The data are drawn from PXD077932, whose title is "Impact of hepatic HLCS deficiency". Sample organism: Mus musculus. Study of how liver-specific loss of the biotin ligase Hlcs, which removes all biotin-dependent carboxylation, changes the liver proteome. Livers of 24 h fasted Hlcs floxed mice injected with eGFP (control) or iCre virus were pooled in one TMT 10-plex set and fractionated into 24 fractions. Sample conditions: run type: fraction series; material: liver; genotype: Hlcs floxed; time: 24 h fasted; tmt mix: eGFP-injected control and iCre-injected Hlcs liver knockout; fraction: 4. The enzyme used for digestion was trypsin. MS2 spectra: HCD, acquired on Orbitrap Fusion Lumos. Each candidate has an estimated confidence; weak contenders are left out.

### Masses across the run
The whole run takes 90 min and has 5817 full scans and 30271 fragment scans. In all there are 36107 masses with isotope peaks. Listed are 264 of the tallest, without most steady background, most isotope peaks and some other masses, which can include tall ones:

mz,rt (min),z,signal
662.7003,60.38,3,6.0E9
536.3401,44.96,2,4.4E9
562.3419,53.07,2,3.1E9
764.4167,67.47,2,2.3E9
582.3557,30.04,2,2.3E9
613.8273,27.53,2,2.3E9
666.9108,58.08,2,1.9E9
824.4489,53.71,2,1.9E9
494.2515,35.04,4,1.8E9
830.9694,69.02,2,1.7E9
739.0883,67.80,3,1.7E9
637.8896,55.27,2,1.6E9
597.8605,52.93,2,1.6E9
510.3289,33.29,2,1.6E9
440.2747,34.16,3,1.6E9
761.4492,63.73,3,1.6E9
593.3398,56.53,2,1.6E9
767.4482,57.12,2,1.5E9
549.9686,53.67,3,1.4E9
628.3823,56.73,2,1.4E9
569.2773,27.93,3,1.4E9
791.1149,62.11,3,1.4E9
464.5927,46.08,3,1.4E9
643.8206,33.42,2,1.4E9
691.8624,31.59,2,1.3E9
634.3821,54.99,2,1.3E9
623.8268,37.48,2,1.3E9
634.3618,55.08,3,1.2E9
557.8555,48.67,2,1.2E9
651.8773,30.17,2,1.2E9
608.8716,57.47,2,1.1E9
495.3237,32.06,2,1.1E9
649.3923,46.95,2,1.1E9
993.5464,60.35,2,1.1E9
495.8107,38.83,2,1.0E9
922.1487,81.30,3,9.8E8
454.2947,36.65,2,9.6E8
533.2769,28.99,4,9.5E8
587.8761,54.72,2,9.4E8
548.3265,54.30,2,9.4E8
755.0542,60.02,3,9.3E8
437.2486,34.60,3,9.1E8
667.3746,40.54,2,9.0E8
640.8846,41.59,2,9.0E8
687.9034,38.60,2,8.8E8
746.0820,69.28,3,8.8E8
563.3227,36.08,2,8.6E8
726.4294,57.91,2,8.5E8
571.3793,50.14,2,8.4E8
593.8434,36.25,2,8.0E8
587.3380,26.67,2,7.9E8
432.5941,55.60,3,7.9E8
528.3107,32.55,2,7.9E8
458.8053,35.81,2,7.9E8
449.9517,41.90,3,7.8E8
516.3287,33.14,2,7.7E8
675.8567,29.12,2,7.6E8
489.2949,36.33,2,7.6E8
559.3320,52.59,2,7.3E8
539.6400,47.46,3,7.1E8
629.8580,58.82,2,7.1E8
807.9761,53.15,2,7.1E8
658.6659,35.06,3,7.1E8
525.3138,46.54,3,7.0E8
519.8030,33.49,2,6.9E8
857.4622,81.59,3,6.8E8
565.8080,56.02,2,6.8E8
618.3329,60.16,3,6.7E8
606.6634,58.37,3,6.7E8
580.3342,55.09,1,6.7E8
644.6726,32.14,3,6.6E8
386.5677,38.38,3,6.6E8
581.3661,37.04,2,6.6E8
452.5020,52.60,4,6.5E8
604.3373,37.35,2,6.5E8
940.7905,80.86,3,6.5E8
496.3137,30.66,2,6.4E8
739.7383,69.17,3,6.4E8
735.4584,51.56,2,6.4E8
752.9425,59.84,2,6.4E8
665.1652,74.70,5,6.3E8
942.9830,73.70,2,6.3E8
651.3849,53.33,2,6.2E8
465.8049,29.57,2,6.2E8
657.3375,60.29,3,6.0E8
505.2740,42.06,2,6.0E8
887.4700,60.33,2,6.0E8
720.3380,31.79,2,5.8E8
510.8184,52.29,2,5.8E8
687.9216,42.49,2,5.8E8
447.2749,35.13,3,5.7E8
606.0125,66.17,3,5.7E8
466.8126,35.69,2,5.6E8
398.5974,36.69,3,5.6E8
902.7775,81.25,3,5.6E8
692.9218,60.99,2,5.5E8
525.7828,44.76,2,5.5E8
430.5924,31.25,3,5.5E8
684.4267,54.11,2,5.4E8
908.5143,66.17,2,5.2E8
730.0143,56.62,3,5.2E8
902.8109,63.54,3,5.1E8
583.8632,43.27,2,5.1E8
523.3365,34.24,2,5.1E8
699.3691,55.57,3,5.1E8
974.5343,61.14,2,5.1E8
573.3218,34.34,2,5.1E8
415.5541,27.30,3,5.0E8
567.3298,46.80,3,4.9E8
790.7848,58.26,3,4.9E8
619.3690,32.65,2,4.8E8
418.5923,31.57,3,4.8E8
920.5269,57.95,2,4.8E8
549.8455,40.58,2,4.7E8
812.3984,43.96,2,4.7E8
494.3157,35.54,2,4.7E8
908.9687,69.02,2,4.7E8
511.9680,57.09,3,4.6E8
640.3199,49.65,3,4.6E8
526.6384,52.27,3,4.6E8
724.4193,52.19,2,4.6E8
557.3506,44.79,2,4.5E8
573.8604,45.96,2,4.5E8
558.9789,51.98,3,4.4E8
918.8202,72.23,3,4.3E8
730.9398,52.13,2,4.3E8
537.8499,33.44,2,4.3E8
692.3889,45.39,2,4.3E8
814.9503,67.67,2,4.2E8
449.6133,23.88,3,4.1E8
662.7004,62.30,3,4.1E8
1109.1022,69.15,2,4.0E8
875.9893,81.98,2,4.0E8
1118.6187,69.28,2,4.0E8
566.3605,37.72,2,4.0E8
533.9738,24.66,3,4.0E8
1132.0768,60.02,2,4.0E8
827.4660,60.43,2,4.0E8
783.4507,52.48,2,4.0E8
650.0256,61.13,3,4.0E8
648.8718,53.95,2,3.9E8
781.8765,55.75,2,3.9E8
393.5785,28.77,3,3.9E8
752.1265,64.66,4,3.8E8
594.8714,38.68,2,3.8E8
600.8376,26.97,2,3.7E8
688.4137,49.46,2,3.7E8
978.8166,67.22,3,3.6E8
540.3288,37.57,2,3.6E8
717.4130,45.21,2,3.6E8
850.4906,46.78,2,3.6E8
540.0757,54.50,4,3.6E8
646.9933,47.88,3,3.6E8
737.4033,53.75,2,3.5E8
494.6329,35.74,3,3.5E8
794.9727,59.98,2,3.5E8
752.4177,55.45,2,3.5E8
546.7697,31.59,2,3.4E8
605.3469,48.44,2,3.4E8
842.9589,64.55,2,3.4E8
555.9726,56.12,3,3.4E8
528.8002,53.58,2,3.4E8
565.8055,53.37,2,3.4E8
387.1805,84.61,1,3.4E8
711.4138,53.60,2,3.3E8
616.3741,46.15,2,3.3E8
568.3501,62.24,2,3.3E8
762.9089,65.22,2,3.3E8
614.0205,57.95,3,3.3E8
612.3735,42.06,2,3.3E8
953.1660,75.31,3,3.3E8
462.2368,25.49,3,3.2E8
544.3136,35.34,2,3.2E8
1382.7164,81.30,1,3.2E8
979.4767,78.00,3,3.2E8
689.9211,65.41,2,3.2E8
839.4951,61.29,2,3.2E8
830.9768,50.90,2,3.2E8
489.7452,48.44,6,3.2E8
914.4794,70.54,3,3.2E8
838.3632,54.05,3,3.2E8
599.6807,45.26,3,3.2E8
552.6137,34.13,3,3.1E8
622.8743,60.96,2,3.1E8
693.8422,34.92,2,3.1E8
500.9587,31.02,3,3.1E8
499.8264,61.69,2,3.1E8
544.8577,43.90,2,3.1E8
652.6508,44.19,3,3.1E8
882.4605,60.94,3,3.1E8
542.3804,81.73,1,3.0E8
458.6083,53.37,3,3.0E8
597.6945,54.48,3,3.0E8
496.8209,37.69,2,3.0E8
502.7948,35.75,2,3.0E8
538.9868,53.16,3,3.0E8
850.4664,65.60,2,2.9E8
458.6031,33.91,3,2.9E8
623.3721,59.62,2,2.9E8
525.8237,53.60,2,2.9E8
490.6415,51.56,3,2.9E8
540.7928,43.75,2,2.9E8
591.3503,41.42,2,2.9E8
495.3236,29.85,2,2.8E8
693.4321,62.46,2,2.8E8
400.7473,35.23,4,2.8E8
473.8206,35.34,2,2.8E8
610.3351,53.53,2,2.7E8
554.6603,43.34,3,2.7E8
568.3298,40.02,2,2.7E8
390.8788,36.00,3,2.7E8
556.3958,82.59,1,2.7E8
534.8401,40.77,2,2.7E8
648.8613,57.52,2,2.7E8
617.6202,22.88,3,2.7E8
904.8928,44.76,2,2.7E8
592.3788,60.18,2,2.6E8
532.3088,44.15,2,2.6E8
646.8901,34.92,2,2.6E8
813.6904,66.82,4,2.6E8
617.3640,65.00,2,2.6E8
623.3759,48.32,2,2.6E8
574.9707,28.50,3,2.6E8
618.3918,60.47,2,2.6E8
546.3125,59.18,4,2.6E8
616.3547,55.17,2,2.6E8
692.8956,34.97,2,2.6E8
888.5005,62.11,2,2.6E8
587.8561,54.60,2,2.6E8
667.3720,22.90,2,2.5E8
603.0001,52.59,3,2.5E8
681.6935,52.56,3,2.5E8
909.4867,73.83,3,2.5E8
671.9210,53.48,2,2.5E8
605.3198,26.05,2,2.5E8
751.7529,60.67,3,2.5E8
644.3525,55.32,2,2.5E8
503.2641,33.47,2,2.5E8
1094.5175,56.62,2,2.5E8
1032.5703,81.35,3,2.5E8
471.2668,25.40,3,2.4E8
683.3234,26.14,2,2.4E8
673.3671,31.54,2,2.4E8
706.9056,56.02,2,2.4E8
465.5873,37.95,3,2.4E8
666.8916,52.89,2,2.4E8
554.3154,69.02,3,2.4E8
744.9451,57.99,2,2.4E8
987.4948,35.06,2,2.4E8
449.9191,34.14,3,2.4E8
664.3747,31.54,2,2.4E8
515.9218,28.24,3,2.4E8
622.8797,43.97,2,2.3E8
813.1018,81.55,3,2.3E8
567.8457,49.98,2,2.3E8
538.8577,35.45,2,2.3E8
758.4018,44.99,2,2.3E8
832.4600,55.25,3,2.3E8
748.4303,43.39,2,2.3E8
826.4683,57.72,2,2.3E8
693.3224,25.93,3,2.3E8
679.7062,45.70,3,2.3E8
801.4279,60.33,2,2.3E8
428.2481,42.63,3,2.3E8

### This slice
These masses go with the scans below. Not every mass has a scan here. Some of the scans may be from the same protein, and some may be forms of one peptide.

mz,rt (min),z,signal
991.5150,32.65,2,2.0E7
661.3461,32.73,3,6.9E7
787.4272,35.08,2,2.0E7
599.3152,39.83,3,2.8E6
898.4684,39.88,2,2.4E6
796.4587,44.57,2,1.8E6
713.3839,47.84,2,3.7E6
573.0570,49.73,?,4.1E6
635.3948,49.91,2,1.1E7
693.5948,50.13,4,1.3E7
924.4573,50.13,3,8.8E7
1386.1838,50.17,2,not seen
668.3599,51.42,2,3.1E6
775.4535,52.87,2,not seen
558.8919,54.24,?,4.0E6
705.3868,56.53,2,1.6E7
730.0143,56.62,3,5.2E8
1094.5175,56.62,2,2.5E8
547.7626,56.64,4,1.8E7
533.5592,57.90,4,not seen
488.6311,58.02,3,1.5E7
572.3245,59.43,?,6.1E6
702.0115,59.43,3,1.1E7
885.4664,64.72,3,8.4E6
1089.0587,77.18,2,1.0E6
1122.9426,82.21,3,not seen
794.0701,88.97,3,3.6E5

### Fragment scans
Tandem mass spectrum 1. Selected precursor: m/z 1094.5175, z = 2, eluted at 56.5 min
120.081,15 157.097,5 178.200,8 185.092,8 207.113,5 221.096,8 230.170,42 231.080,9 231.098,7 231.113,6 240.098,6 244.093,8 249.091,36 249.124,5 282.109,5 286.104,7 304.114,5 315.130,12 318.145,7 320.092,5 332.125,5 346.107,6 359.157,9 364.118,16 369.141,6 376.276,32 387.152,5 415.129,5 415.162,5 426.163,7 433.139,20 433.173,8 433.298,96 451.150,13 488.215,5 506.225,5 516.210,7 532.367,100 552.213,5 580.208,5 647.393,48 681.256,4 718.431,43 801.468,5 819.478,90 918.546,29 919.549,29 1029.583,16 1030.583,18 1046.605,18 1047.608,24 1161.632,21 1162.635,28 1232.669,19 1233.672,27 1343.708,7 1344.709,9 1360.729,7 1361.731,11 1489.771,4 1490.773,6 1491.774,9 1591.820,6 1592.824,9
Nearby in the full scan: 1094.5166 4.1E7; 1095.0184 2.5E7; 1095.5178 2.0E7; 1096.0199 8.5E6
Peaks accounted for:
376.276	y1
433.298	y2
532.367	y3
647.393	y4
718.431	y5
819.478	y6
918.546	y7
1046.605	y8
1161.632	y9
1232.669	y10
1360.729	y11
1489.771	y12
249.091	b2
364.118	b3
451.150	b4
801.468	y6-18
1029.583	y8-17
1343.708	y11-17
185.092	b2-64
231.080	b2-18
346.107	b3-18
387.152	b4-64
433.139	b4-18
580.208	b5-18
681.256	b6-18
221.096	a2
157.097	internal VG
231.098	internal TE
231.113	internal FT-18
244.093	internal DQ
249.124	internal FT
286.104	internal TDS-18
304.114	internal TDS
315.130	internal QAD
359.157	internal TEQ
506.225	internal FTEQ
120.081	F immonium
230.170	cleaved tag
919.549	y7 iso1
1030.583	y8-17 iso1
1162.635	y9 iso1
1233.672	y10 iso1
1344.709	y11-17 iso1
1361.731	y11 iso1
1490.773	y12 iso1
1491.774	y12 iso2
Proposed sequence: M[Oxidation]TDSFTEQADQVTADVGK[TMT6plex]
How sure: very high, 99%

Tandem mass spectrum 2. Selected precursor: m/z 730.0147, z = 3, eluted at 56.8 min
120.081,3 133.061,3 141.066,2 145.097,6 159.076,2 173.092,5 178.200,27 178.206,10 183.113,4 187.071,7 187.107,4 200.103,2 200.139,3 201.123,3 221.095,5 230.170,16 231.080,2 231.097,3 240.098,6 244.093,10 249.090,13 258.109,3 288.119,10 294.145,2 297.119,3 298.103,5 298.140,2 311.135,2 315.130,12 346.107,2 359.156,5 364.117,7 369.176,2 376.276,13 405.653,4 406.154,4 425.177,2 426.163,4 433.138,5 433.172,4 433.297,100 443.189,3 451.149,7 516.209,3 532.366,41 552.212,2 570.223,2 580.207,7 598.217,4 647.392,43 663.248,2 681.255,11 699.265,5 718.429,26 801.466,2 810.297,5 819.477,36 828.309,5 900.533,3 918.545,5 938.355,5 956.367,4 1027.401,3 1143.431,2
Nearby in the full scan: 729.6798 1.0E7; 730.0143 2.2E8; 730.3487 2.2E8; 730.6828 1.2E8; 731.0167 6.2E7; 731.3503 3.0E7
Same neutral mass as scan 1, in a different charge state and at about the same time. The peaks in common include that scan's b4, y1, y2, y3, y4, y5, y6 and y7.
Peaks accounted for:
376.276	y1
433.297	y2
532.366	y3
647.392	y4
718.429	y5
819.477	y6
918.545	y7
249.090	b2
364.117	b3
451.149	b4
598.217	b5
699.265	b6
828.309	b7
956.367	b8
1027.401	b9
801.466	y6-18
900.533	y7-18
231.080	b2-18
346.107	b3-18
433.138	b4-18
580.207	b5-18
681.255	b6-18
810.297	b7-18
938.355	b8-18
221.095	a2
570.223	a5
145.097	internal TA-28
159.076	internal AD-28
173.092	internal TA
183.113	internal VT-18
187.071	internal AD
200.103	internal QA
201.123	internal VT
231.097	internal TE
240.098	internal EQ-18
244.093	internal DQ
258.109	internal EQ
288.119	internal TAD
315.130	internal QAD
359.156	internal TEQ
443.189	internal QADQ
120.081	F immonium
230.170	cleaved tag
Proposed sequence: M[Oxidation]TDSFTEQADQVTADVGK[TMT6plex]
How sure: very high, 99%

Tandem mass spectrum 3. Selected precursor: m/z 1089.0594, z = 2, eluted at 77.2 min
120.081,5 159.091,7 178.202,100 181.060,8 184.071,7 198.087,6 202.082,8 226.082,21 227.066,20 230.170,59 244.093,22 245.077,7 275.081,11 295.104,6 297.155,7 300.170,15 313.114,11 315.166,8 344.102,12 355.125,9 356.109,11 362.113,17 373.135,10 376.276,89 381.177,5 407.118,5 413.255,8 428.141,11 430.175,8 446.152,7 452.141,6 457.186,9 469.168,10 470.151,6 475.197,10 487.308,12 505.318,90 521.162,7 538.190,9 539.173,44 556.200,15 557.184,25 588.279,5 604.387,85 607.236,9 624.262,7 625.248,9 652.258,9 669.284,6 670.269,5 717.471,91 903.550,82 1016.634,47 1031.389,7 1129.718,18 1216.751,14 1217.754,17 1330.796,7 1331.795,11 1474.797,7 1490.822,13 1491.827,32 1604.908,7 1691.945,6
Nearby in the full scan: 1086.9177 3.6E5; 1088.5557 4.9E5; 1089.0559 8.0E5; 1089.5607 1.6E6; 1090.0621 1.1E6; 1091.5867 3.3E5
Peaks accounted for:
376.276	y1
505.318	y2
604.387	y3
717.471	y4
903.550	y5
1016.634	y6
1129.718	y7
1216.751	y8
1330.796	y9
1490.822	y10
244.093	b2
373.135	b3
487.308	y2-18
226.082	b2-18
227.066	b2-17
355.125	b3-18
356.109	b3-17
469.168	b4-18
470.151	b4-17
556.200	b5-18
557.184	b5-17
669.284	b6-18
670.269	b6-17
184.071	internal NS-18
202.082	internal NS
245.077	internal DE
275.081	internal C[Carbamidomethyl]N
297.155	internal NSI-18
300.170	internal LW
315.166	internal NSI
344.102	internal C[Carbamidomethyl]NS-18
362.113	internal C[Carbamidomethyl]NS
413.255	internal LLW
446.152	internal DENS
475.197	internal NSIC[Carbamidomethyl]
159.091	W immonium
230.170	cleaved tag
1217.754	y8 iso1
Proposed sequence: QDENSIC[Carbamidomethyl]NSLLWLVEK[TMT6plex]
How sure: very high, 99%

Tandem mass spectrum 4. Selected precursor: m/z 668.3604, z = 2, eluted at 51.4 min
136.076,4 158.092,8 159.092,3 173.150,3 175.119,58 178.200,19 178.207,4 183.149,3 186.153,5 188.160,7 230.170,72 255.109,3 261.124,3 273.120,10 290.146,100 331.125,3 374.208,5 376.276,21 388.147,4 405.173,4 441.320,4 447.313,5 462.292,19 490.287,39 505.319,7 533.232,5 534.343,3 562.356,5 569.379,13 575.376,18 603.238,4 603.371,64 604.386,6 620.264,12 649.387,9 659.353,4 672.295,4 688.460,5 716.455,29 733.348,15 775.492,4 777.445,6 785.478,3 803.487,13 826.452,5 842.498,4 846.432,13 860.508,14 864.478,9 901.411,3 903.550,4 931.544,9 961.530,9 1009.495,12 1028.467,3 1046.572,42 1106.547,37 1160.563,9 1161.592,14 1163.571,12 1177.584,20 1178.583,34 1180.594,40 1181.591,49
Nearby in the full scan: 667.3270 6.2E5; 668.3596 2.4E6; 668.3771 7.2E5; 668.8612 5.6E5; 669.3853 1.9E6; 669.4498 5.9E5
Peaks accounted for:
175.119	y1
290.146	y2
405.173	y3
533.232	y5
620.264	y6
733.348	y7
846.432	y8
1009.495	y9
490.287	b2
603.371	b3
716.455	b4
803.487	b5
860.508	b6
931.544	b7
1046.572	b8
1161.592	b9
158.092	y1-17
273.120	y2-17
388.147	y3-17
603.238	y6-17
785.478	b5-18
842.498	b6-18
462.292	a2
575.376	a3
688.460	a4
775.492	a5
903.550	a7
659.353	p-18^2
331.125	internal SGAD
136.076	Y immonium
230.170	cleaved tag
Proposed sequence: [TMT6plex]-PYLISGADDR
How sure: very high, 99%

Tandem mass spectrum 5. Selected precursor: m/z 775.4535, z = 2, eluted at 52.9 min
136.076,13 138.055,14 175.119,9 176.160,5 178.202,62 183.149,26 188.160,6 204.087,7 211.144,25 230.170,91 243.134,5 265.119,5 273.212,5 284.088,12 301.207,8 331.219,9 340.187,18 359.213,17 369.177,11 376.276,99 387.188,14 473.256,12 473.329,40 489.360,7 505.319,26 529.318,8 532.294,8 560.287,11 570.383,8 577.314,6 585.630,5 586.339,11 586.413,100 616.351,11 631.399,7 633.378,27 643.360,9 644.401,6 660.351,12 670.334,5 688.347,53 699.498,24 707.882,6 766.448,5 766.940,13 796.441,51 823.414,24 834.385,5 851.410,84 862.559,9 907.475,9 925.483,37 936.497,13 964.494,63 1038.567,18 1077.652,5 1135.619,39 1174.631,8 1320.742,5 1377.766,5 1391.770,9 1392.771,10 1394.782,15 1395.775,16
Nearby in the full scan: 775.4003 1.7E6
Peaks accounted for:
376.276	y1
489.360	y2
586.413	y3
699.498	y4
862.559	y5
1077.652	y7
359.213	b1
473.256	b2
560.287	b3
688.347	b4
851.410	b5
964.494	b6
1174.631	b8
670.334	b4-18
834.385	b5-17
331.219	a1
532.294	a3
660.351	a4
823.414	a5
936.497	a6
766.448	p-18^2
766.940	p-17^2
183.149	internal LP-28
211.144	internal LP
136.076	Y immonium
230.170	cleaved tag
Proposed sequence: [TMT6plex]-ENSQYLPIK[TMT6plex]
How sure: very high, 99%

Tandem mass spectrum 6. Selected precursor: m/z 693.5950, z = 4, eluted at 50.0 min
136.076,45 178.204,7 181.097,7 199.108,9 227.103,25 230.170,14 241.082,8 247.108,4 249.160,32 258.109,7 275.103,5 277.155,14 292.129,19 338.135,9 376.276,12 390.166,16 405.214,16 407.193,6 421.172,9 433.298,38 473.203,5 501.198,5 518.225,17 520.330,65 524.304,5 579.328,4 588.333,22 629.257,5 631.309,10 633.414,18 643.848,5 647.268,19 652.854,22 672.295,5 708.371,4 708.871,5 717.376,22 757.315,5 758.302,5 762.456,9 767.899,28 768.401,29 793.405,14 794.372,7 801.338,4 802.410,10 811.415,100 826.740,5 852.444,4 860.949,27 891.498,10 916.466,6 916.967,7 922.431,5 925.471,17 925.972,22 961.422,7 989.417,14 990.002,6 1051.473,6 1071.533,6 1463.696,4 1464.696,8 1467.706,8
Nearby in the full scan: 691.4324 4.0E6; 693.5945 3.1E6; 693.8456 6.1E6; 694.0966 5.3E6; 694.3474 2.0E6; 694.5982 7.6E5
Peaks accounted for:
376.276	y1
433.298	y2
520.330	y3
633.414	y4
762.456	y5
891.498	y6
524.304	y7^2
588.333	y8^2
652.854	y9^2
717.376	y10^2
767.899	y11^2
811.415	y12^2
860.949	y13^2
925.471	y14^2
277.155	b2
405.214	b3
631.309	b5
794.372	b6
922.431	b7
1051.473	b8
579.328	y8-18^2
643.848	y9-18^2
708.371	y10-18^2
802.410	y12-18^2
852.444	y13-17^2
916.466	y14-18^2
916.967	y14-17^2
249.160	a2
199.108	internal PE-28
227.103	internal PE
258.109	internal QE
292.129	internal YQ
390.166	internal PEY
421.172	internal EYQ
518.225	internal YQPE
647.268	internal PEYQE
136.076	Y immonium
230.170	cleaved tag
708.871	y10-18^2 iso1
768.401	y11^2 iso1
925.972	y14^2 iso1
Proposed sequence: LYQPEYQEVSTEEQREEISGK[TMT6plex]
How sure: very high, 99%

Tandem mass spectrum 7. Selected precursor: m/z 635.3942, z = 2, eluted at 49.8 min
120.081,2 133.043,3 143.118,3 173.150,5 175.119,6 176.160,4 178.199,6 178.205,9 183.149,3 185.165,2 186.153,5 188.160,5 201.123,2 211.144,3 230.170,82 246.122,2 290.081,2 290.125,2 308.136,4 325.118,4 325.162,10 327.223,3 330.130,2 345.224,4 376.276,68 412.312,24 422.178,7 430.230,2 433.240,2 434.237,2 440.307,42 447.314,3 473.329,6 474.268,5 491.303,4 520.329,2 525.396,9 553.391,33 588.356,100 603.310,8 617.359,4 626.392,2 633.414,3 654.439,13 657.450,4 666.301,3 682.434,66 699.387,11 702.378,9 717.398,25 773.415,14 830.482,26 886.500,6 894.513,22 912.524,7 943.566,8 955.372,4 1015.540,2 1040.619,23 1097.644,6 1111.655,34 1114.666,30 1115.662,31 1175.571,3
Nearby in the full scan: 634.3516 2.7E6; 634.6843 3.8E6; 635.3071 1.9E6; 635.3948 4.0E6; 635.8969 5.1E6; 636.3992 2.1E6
Peaks accounted for:
376.276	y1
491.303	y2
588.356	y3
717.398	y4
830.482	y5
943.566	y6
327.223	b1
440.307	b2
553.391	b3
682.434	b4
894.513	b6
699.387	y4-18
412.312	a2
525.396	a3
654.439	a4
626.392	p-18^2
230.170	cleaved tag
Proposed sequence: [TMT6plex]-PILEPDK[TMT6plex]
How sure: very high, 99%

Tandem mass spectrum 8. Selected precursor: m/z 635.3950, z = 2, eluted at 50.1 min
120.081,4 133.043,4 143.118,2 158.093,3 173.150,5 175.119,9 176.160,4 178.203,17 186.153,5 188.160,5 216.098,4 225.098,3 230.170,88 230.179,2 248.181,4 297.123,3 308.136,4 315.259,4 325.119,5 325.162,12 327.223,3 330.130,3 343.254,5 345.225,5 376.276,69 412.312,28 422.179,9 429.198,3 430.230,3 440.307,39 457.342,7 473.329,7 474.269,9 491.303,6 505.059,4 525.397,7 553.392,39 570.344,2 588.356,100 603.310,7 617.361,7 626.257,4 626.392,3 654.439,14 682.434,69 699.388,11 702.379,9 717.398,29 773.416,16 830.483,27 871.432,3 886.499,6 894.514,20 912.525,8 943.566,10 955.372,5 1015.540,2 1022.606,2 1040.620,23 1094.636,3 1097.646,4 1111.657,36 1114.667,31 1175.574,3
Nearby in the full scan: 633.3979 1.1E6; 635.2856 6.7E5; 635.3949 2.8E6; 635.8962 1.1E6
Same precursor as scan 7 and at about the same time. Recurring here: scan 7's b4, b6, y1, y2, y3, y4, y5 and y6.
Peaks accounted for:
376.276	y1
491.303	y2
588.356	y3
717.398	y4
830.483	y5
943.566	y6
327.223	b1
440.307	b2
553.392	b3
682.434	b4
894.514	b6
570.344	y3-18
699.388	y4-18
412.312	a2
525.397	a3
654.439	a4
626.392	p-18^2
230.170	cleaved tag
Proposed sequence: [TMT6plex]-PILEPDK[TMT6plex]
How sure: very high, 99%

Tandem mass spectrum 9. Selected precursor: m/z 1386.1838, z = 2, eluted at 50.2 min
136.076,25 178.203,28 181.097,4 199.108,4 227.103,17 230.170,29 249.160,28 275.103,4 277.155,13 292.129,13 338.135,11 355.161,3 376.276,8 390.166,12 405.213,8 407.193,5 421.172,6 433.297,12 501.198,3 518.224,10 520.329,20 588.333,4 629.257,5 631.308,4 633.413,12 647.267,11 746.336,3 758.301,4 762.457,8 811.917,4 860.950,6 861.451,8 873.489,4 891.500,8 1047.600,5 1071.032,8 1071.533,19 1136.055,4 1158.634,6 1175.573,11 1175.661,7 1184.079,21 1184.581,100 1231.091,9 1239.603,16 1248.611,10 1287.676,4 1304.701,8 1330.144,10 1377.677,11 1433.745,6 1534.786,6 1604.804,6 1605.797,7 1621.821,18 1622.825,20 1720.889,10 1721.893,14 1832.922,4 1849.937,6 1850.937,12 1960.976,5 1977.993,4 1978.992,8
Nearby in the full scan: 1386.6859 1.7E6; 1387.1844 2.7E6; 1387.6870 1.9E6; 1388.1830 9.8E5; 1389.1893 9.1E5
The same neutral mass as scan 6, at another charge and at about the same time. Recurring here: scan 6's b5, y1, y2, y3, y4, y5, y6 and y13^2.
Peaks accounted for:
376.276	y1
433.297	y2
520.329	y3
633.413	y4
762.457	y5
891.500	y6
1047.600	y7
1175.661	y8
1304.701	y9
1433.745	y10
1534.786	y11
1621.821	y12
1720.889	y13
860.950	y13^2
1849.937	y14
1977.993	y15
1071.032	y16^2
1184.079	y18^2
277.155	b2
405.213	b3
631.308	b5
873.489	y6-18
1158.634	y8-17
1287.676	y9-17
1604.804	y12-17
1832.922	y14-17
1960.976	y15-17
1175.573	y18-17^2
1239.603	y19-17^2
249.160	a2
1377.677	p-17^2
199.108	internal PE-28
227.103	internal PE
292.129	internal YQ
355.161	internal QPE
390.166	internal PEY
421.172	internal EYQ
518.224	internal YQPE
647.267	internal PEYQE
746.336	internal PEYQEV
136.076	Y immonium
230.170	cleaved tag
861.451	y13^2 iso1
1071.533	y16^2 iso1
1605.797	y12-17 iso1
1622.825	y12 iso1
1721.893	y13 iso1
1850.937	y14 iso1
1978.992	y15 iso1
Proposed sequence: LYQPEYQEVSTEEQREEISGK[TMT6plex]
How sure: very high, 99%

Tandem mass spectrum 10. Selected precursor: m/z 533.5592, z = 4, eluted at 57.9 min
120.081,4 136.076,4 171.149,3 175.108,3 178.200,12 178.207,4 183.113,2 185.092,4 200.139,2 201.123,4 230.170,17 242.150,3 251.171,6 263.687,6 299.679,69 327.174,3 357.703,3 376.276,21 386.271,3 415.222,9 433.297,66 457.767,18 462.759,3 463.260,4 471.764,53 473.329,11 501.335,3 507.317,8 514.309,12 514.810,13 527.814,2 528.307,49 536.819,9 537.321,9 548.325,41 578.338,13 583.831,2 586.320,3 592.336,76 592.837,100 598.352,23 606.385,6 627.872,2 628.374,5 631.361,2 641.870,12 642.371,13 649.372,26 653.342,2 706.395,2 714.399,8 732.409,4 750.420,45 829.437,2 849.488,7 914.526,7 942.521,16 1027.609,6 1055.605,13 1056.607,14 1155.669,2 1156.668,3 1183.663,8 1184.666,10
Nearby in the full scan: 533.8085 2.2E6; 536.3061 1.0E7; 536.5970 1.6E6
Peaks accounted for:
376.276	y1
433.297	y2
548.325	y3
649.372	y4
750.420	y5
849.488	y6
386.271	b1
598.352	b3
299.679	b3^2
829.437	b6
415.222	b6^2
942.521	b7
471.764	b7^2
1055.605	b8
528.307	b8^2
1183.663	b9
592.336	b9^2
641.870	b10^2
631.361	y4-18
732.409	y5-18
462.759	b7-18^2
914.526	a7
1027.609	a8
1155.669	a9
183.113	internal SL-18
201.123	internal SL
242.150	internal IQ
230.170	cleaved tag
592.837	b9^2 iso1
642.371	b10^2 iso1
1056.607	b8 iso1
1156.668	a9 iso1
1184.666	b9 iso1
Proposed sequence: [TMT6plex]-RPN[Deamidated]SGSLIQVVTTDGK[TMT6plex]
How sure: very high, 98%

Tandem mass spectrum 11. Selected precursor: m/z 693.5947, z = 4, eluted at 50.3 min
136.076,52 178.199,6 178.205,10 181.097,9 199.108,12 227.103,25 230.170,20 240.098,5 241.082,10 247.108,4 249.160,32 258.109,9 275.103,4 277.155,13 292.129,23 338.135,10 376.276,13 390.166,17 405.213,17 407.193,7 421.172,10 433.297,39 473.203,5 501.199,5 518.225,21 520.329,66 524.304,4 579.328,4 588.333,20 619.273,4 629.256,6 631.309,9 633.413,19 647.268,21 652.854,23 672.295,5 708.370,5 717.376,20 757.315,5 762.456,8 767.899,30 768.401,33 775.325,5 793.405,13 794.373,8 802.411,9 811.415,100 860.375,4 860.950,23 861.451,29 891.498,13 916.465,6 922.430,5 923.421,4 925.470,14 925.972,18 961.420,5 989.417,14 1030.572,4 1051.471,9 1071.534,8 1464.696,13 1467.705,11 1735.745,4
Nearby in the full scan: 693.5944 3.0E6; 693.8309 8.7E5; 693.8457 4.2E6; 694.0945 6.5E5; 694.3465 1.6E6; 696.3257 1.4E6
The same precursor as scan 6 and at about the same time. Recurring here: that scan's y7^2, y8^2, y9^2, y10^2, y11^2, y12^2, y13^2 and y14^2.
Peaks accounted for:
376.276	y1
433.297	y2
520.329	y3
633.413	y4
762.456	y5
891.498	y6
524.304	y7^2
588.333	y8^2
652.854	y9^2
717.376	y10^2
767.899	y11^2
811.415	y12^2
860.950	y13^2
925.470	y14^2
277.155	b2
405.213	b3
631.309	b5
794.373	b6
922.430	b7
1051.471	b8
1030.572	y7-17
579.328	y8-18^2
708.370	y10-18^2
802.411	y12-18^2
916.465	y14-18^2
249.160	a2
199.108	internal PE-28
227.103	internal PE
240.098	internal QE-18
258.109	internal QE
292.129	internal YQ
390.166	internal PEY
421.172	internal EYQ
518.225	internal YQPE
647.268	internal PEYQE
136.076	Y immonium
230.170	cleaved tag
768.401	y11^2 iso1
861.451	y13^2 iso1
925.972	y14^2 iso1
Proposed sequence: LYQPEYQEVSTEEQREEISGK[TMT6plex]
How sure: very high, 99%

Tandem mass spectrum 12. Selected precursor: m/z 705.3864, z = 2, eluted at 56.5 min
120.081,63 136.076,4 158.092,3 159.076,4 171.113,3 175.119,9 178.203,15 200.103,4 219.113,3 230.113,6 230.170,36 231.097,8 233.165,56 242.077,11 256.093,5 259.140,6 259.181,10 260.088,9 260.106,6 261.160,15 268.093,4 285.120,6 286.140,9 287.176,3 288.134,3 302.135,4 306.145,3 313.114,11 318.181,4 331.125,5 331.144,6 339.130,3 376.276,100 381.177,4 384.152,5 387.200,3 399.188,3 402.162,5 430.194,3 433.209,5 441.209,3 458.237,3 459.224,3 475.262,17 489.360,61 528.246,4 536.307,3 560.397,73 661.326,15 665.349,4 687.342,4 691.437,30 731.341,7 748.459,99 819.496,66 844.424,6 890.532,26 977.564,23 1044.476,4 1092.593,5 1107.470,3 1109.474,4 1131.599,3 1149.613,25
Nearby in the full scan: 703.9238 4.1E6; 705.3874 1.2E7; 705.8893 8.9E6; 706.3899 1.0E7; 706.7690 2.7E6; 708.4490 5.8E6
Peaks accounted for:
376.276	y1
489.360	y2
560.397	y3
691.437	y4
748.459	y5
819.496	y6
890.532	y7
977.564	y8
1092.593	y9
1149.613	y10
261.160	b2
318.181	b3
433.209	b4
1131.599	y10-18
233.165	a2
159.076	internal SA
171.113	internal LG
200.103	internal AAG
230.113	internal SAA
242.077	internal GDS-18
260.088	internal GDS
260.106	internal AGM
286.140	internal LGD
331.125	internal GDSA
331.144	internal AAGM
120.081	F immonium
230.170	cleaved tag
Proposed sequence: FLGDSAAGMAIK[TMT6plex]
How sure: very high, 99%

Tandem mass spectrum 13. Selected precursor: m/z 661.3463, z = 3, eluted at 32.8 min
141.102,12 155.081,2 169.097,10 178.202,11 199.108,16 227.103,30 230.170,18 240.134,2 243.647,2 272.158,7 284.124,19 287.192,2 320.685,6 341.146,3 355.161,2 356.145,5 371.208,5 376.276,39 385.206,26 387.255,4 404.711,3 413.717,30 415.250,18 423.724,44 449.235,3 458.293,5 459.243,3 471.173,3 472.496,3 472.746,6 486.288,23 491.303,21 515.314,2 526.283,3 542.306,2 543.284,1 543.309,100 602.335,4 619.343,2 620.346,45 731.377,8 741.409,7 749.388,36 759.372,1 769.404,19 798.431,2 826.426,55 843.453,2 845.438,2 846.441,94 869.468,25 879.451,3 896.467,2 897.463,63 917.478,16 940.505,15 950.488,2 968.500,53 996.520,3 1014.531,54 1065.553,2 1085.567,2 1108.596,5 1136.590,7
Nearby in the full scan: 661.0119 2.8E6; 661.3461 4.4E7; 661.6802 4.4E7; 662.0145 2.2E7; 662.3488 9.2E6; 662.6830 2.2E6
Peaks accounted for:
376.276	y1
491.303	y2
620.346	y3
749.388	y4
846.441	y5
423.724	y5^2
917.478	y6
459.243	y6^2
1014.531	y7
1085.567	y8
543.284	y8^2
287.192	b1
415.250	b2
486.288	b3
543.309	b4
769.404	b6
826.426	b7
897.463	b8
968.500	b9
1065.553	b10
1136.590	b11
602.335	y3-18
731.377	y4-18
996.520	y7-18
526.283	b4-17
879.451	b8-18
950.488	b9-18
387.255	a2
458.293	a3
515.314	a4
741.409	a6
798.431	a7
869.468	a8
940.505	a9
1108.596	a11
141.102	internal AP-28
155.081	internal GP
169.097	internal AP
199.108	internal PE-28
227.103	internal PE
240.134	internal AAP
284.124	internal GPE
341.146	internal GPEG
355.161	internal AGPE
356.145	internal PEE
471.173	internal PEED
230.170	cleaved tag
Proposed sequence: [TMT6plex]-GQAGPEGAAPAPEEDK[TMT6plex]
How sure: very high, 99%

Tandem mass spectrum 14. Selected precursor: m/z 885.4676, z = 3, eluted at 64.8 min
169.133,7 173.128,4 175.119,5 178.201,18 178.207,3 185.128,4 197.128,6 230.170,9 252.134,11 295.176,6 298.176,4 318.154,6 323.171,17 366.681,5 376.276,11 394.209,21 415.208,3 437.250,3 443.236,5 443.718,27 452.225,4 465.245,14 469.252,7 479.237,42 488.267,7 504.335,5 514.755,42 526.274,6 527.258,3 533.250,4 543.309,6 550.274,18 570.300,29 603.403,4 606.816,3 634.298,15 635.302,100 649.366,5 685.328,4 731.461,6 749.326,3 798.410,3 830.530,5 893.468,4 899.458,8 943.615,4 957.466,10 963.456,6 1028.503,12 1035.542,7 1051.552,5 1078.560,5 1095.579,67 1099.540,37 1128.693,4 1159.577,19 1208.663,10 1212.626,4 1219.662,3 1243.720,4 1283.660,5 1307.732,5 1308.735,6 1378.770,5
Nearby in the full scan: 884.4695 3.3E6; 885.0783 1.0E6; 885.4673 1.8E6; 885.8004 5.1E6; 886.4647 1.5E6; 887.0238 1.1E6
Peaks accounted for:
175.119	y1
533.250	y4
634.298	y5
749.326	y6
963.456	y8
1159.577	y10
488.267	b3
635.302	b4
957.466	b8
1028.503	b9
1099.540	b10
1212.626	b11
1283.660	b12
469.252	y4-64
570.300	y5-64
685.328	y6-64
798.410	y7-64
899.458	y8-64
1095.579	y10-64
1208.663	y11-64
1307.732	y12-64
1378.770	y13-64
893.468	b8-64
1035.542	b10-64
1219.662	b12-64
252.134	internal PPG
298.176	internal PVT
323.171	internal PPGA
394.209	internal PPGAA
465.245	internal PPGAAA
230.170	cleaved tag
1308.735	y12-64 iso1
Proposed sequence: [TMT6plex]-NSGM[Oxidation]PPGAAAIAVLPVTLDTPM[Oxidation]NR
How sure: very high, 99%

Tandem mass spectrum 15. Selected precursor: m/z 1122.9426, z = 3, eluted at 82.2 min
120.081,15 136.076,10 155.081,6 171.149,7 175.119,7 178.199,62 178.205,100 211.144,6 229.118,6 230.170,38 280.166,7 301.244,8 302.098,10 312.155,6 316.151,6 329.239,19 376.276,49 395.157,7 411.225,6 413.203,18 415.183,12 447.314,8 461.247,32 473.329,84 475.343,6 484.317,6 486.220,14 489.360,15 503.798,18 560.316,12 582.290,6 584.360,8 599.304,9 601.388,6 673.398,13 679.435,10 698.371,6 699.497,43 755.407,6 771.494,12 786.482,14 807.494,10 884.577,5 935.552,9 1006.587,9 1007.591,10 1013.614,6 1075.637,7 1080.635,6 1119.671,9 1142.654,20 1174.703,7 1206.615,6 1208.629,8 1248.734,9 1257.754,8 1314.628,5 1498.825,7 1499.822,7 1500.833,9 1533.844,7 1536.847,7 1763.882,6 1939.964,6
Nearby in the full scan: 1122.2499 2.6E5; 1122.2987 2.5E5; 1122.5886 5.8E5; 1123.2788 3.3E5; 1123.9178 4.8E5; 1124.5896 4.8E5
Peaks accounted for:
175.119	y1
461.247	y5
560.316	y6
673.398	y7
786.482	y8
1013.614	y10
1142.654	y11
1498.825	y14
329.239	b1
679.435	b5
807.494	b6
935.552	b7
1006.587	b8
1119.671	b9
301.244	a1
316.151	internal SLD
486.220	internal DQIE
230.170	cleaved tag
1007.591	b8 iso1
1499.822	y14 iso1
1500.833	y14 iso2
Proposed sequence: [TMT6plex]-VPGPVQQALQ[Deamidated]SAEMSLDQIEQVILVGGATR selected as M+2
How sure: low, 60%
Runners-up: [TMT6plex]-VPGPVQQALQSAEMSLDQIEQVILVGGATR selected as M+3 (very low, 30%)
The 1 Da shift has two readings: isotope or deamidation.

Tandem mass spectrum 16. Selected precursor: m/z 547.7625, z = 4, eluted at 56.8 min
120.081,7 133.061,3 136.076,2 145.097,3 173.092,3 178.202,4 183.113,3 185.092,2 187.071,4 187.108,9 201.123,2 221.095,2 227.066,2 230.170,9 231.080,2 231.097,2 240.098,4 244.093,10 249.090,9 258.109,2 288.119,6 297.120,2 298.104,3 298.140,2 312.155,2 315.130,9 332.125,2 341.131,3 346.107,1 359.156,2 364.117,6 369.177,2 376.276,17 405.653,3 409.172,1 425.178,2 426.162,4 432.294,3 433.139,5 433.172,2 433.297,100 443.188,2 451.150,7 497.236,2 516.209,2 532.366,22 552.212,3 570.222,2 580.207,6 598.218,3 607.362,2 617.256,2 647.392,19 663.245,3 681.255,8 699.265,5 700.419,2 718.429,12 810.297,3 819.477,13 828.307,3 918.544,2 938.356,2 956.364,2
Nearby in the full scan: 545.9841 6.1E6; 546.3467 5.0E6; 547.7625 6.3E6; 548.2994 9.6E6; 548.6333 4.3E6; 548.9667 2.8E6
The same neutral mass as scan 1, in a different charge state and at about the same time. Recurring here: that scan's b4, y1, y2, y3, y4, y5, y6 and y7.
Peaks accounted for:
376.276	y1
433.297	y2
532.366	y3
647.392	y4
718.429	y5
819.477	y6
918.544	y7
249.090	b2
364.117	b3
451.150	b4
598.218	b5
699.265	b6
828.307	b7
956.364	b8
700.419	y5-18
185.092	b2-64
231.080	b2-18
346.107	b3-18
433.139	b4-18
580.207	b5-18
681.255	b6-18
810.297	b7-18
938.356	b8-18
221.095	a2
570.222	a5
145.097	internal TA-28
173.092	internal TA
183.113	internal VT-18
187.071	internal AD
201.123	internal VT
231.097	internal TE
240.098	internal EQ-18
244.093	internal DQ
258.109	internal EQ
288.119	internal TAD
315.130	internal QAD
359.156	internal TEQ
443.188	internal QADQ
120.081	F immonium
230.170	cleaved tag
Proposed sequence: M[Oxidation]TDSFTEQADQVTADVGK[TMT6plex]
How sure: very high, 99%

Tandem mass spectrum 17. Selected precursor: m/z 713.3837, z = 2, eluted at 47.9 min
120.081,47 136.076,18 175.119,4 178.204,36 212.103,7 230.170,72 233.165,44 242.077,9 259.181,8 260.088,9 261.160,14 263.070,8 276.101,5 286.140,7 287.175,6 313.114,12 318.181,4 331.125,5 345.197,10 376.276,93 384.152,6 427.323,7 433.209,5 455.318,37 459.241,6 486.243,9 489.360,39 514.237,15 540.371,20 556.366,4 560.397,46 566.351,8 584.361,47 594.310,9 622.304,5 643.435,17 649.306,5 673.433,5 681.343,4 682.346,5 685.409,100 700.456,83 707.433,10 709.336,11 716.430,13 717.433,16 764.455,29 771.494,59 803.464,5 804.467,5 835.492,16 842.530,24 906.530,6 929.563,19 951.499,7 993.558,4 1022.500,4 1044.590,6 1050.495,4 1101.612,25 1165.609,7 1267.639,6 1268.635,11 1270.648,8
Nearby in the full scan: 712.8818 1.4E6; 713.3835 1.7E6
Against scan 12, the neutral mass is about 15.99 Da heavier. The peaks in common include scan 12's b2, b3, b4, y1, y2 and y3. Moved by the same mass: scan 12's y4 to 707.433, y5 to 764.455, y6 to 835.492, y7 to 906.530, y8 to 993.558.
Peaks accounted for:
376.276	y1
489.360	y2
560.397	y3
707.433	y4
764.455	y5
835.492	y6
906.530	y7
993.558	y8
1165.609	y10
261.160	b2
318.181	b3
433.209	b4
1050.495	b11
643.435	y4-64
700.456	y5-64
771.494	y6-64
842.530	y7-64
929.563	y8-64
1044.590	y9-64
1101.612	y10-64
233.165	a2
1022.500	a11
242.077	internal GDS-18
260.088	internal GDS
276.101	internal AGM[Oxidation]
286.140	internal LGD
331.125	internal GDSA
120.081	F immonium
230.170	cleaved tag
Proposed sequence: FLGDSAAGM[Oxidation]AIK[TMT6plex]
How sure: very high, 99%

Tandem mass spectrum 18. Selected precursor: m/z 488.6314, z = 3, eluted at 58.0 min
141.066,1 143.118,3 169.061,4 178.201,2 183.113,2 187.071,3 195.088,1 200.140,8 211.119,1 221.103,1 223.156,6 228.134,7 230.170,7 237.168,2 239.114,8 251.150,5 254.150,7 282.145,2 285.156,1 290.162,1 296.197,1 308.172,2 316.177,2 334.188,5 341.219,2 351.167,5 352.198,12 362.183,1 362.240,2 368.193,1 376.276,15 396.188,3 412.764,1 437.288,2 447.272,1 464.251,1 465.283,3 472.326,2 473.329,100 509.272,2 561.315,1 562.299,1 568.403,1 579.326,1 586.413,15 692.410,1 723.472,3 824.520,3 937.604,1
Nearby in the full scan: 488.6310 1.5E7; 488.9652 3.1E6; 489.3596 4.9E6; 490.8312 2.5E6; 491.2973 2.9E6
Peaks accounted for:
376.276	y1
473.329	y2
237.168	y2^2
586.413	y3
723.472	y4
362.240	y4^2
824.520	y5
412.764	y5^2
937.604	y6
187.071	b2
568.403	y3-18
169.061	b2-18
282.145	b3-18
396.188	b4-18
509.272	b5-18
200.140	internal IN-28
211.119	internal TH-28
221.103	internal TH-18
223.156	internal HL-28
228.134	internal IN
239.114	internal TH
251.150	internal HL
285.156	internal GIN
334.188	internal LTH-18
341.219	internal INI
352.198	internal LTH
465.283	internal ILTH
230.170	cleaved tag
Proposed sequence: EGINILTHLPK[TMT6plex]
How sure: very high, 99%

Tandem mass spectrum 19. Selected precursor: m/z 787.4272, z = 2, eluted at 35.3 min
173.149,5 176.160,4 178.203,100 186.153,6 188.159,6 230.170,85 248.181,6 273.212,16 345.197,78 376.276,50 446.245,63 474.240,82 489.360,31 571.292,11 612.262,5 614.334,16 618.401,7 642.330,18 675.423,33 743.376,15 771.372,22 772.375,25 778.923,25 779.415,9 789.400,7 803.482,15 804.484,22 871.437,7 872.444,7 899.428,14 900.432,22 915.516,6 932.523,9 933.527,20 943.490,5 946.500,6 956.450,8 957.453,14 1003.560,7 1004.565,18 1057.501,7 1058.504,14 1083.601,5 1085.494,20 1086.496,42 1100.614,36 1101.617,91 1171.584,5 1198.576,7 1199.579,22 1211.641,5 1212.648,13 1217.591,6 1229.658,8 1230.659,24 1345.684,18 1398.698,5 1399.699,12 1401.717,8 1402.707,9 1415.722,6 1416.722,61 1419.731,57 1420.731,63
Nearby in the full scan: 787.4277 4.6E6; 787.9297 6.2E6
Peaks accounted for:
376.276	y1
489.360	y2
618.401	y3
675.423	y4
803.482	y5
932.523	y6
1003.560	y7
1100.614	y8
1229.658	y9
345.197	b1
474.240	b2
571.292	b3
642.330	b4
771.372	b5
899.428	b6
956.450	b7
1085.494	b8
1198.576	b9
1211.641	y9-18
446.245	a2
614.334	a4
743.376	a5
871.437	a6
1057.501	a8
612.262	internal PAEQGE
230.170	cleaved tag
872.444	a6 iso1
Proposed sequence: [TMT6plex]-DEPAEQGELK[TMT6plex]
How sure: very high, 99%

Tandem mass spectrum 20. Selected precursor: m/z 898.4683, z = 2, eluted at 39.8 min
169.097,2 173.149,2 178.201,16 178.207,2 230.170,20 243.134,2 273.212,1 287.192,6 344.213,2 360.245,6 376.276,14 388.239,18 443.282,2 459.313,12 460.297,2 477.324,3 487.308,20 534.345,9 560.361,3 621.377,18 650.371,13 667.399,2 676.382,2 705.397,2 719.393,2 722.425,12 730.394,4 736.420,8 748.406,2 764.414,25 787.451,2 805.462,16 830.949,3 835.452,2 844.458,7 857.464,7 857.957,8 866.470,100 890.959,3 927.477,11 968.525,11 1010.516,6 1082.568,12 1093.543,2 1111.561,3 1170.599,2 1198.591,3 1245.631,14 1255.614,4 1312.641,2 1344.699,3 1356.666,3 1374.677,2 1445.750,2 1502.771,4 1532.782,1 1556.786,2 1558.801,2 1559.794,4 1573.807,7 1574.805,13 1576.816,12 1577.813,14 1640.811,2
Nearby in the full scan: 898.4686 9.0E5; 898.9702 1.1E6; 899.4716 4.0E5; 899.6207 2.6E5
Peaks accounted for:
376.276	y1
477.324	y2
534.345	y3
621.377	y4
722.425	y5
287.192	b1
388.239	b2
487.308	b3
650.371	b4
764.414	b5
927.477	b6
460.297	y2-17
705.397	y5-17
805.462	y6-64
968.525	y7-64
1082.568	y8-64
1245.631	y9-64
1344.699	y10-64
1445.750	y11-64
1010.516	b7-64
1111.561	b8-64
1198.591	b9-64
1255.614	b10-64
1356.666	b11-64
360.245	a2
459.313	a3
736.420	a5
866.470	p-64^2
230.170	cleaved tag
Proposed sequence: [TMT6plex]-GTVYNYM[Oxidation]TSGTK[TMT6plex]
How sure: very high, 99%

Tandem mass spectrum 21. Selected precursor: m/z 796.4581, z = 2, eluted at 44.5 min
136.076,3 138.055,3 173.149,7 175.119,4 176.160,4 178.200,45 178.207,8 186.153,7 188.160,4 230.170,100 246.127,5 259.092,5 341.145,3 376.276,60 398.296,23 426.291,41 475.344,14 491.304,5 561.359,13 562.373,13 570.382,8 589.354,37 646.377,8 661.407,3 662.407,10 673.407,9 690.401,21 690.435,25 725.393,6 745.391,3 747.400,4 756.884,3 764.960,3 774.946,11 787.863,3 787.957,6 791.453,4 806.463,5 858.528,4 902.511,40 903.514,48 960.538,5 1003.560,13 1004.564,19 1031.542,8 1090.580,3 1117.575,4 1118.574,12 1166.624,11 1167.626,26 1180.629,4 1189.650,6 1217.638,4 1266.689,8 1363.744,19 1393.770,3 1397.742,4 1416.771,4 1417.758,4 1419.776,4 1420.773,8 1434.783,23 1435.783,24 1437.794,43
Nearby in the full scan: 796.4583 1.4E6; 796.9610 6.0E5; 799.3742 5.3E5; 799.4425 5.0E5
Peaks accounted for:
376.276	y1
475.344	y2
562.373	y3
690.435	y4
902.511	y6
1003.560	y7
1166.624	y8
426.291	b2
589.354	b3
690.401	b4
1117.575	b8
673.407	y4-17
398.296	a2
561.359	a3
662.407	a4
341.145	internal PDQ
136.076	Y immonium
230.170	cleaved tag
Proposed sequence: [TMT6plex]-PVYTPDQSVK[TMT6plex]
How sure: very high, 99%

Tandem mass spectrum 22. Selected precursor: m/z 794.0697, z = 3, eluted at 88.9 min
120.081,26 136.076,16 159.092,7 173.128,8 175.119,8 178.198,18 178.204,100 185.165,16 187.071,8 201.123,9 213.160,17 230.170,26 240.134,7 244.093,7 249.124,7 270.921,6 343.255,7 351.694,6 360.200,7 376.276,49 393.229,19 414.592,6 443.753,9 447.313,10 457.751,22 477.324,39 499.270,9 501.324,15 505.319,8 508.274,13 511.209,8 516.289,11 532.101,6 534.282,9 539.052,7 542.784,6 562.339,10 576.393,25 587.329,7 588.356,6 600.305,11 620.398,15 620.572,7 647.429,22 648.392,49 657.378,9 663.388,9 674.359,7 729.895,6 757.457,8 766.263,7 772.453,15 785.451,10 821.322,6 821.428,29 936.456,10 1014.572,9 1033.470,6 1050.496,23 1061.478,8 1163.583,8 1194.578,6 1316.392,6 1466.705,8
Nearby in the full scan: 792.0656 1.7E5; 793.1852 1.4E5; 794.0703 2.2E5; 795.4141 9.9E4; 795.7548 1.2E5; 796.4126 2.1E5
Peaks accounted for: no ion series assigned
Proposed sequence: no confident match
Some peaks fit a peptide that may have been co-isolated: [TMT6plex]-LTGFHETSNINDFSAGVANR/3 at m/z 793.74, with y1 175.119, y3 360.200, b3 501.324, y5 516.289, y6 587.329, b4 648.392, y7 674.359, b5 785.451, y8 821.428, y9 936.456, y10 1050.496, y11 1163.583

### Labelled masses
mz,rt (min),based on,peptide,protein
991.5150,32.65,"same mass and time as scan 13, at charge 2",[TMT6plex]-GQAGPEGAAPAPEEDK[TMT6plex],Hyou1
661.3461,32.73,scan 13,[TMT6plex]-GQAGPEGAAPAPEEDK[TMT6plex],Hyou1
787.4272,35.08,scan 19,[TMT6plex]-DEPAEQGELK[TMT6plex],Hyou1
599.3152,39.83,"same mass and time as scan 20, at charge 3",[TMT6plex]-GTVYNYM[Oxidation]TSGTK[TMT6plex],C5
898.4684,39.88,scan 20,[TMT6plex]-GTVYNYM[Oxidation]TSGTK[TMT6plex],C5
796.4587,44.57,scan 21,[TMT6plex]-PVYTPDQSVK[TMT6plex],C5
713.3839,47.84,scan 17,FLGDSAAGM[Oxidation]AIK[TMT6plex],Hyou1
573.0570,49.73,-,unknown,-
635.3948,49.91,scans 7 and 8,[TMT6plex]-PILEPDK[TMT6plex],Hyou1
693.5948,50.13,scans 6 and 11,LYQPEYQEVSTEEQREEISGK[TMT6plex],Hyou1
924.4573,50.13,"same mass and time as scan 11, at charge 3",LYQPEYQEVSTEEQREEISGK[TMT6plex],Hyou1
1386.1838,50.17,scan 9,LYQPEYQEVSTEEQREEISGK[TMT6plex],Hyou1
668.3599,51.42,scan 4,[TMT6plex]-PYLISGADDR,Copb2
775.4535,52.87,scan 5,[TMT6plex]-ENSQYLPIK[TMT6plex],C5
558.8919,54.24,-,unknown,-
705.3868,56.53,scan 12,FLGDSAAGMAIK[TMT6plex],Hyou1
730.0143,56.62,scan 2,M[Oxidation]TDSFTEQADQVTADVGK[TMT6plex],Qdpr
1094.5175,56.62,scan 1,M[Oxidation]TDSFTEQADQVTADVGK[TMT6plex],Qdpr
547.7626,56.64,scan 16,M[Oxidation]TDSFTEQADQVTADVGK[TMT6plex],Qdpr
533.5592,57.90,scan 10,[TMT6plex]-RPN[Deamidated]SGSLIQVVTTDGK[TMT6plex],Qdpr
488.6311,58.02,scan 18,EGINILTHLPK[TMT6plex],C5
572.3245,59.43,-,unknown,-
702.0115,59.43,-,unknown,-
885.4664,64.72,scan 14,[TMT6plex]-NSGM[Oxidation]PPGAAAIAVLPVTLDTPM[Oxidation]NR,Qdpr
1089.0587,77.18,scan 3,QDENSIC[Carbamidomethyl]NSLLWLVEK[TMT6plex],C5
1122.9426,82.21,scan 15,[TMT6plex]-VPGPVQQALQ[Deamidated]SAEMSLDQIEQVILVGGATR selected as M+2 (uncertain),Hyou1
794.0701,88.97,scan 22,unknown,-

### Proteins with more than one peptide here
- Scans 1, 2, 10, 14 and 16: 3 peptides of Dihydropteridine reductase (Qdpr, Q8BVI4). These scans cover residues 53-70, 165-188 and 218-233 of its 241 residues.
- Scans 3, 5, 18, 20 and 21: 5 peptides of Complement C5 (C5, P06684). These scans cover residues 133-142, 847-858, 999-1009, 1099-1114 and 1124-1132 of its 1680 residues.
- Scans 6, 7, 8, 9, 11, 12, 13, 15, 17 and 19: 6 peptides of Hypoxia up-regulated protein 1 (Hyou1, Q9JKR6). These scans cover residues 80-91, 359-388, 614-623, 670-685, 754-774 and 953-959 of its 999 residues.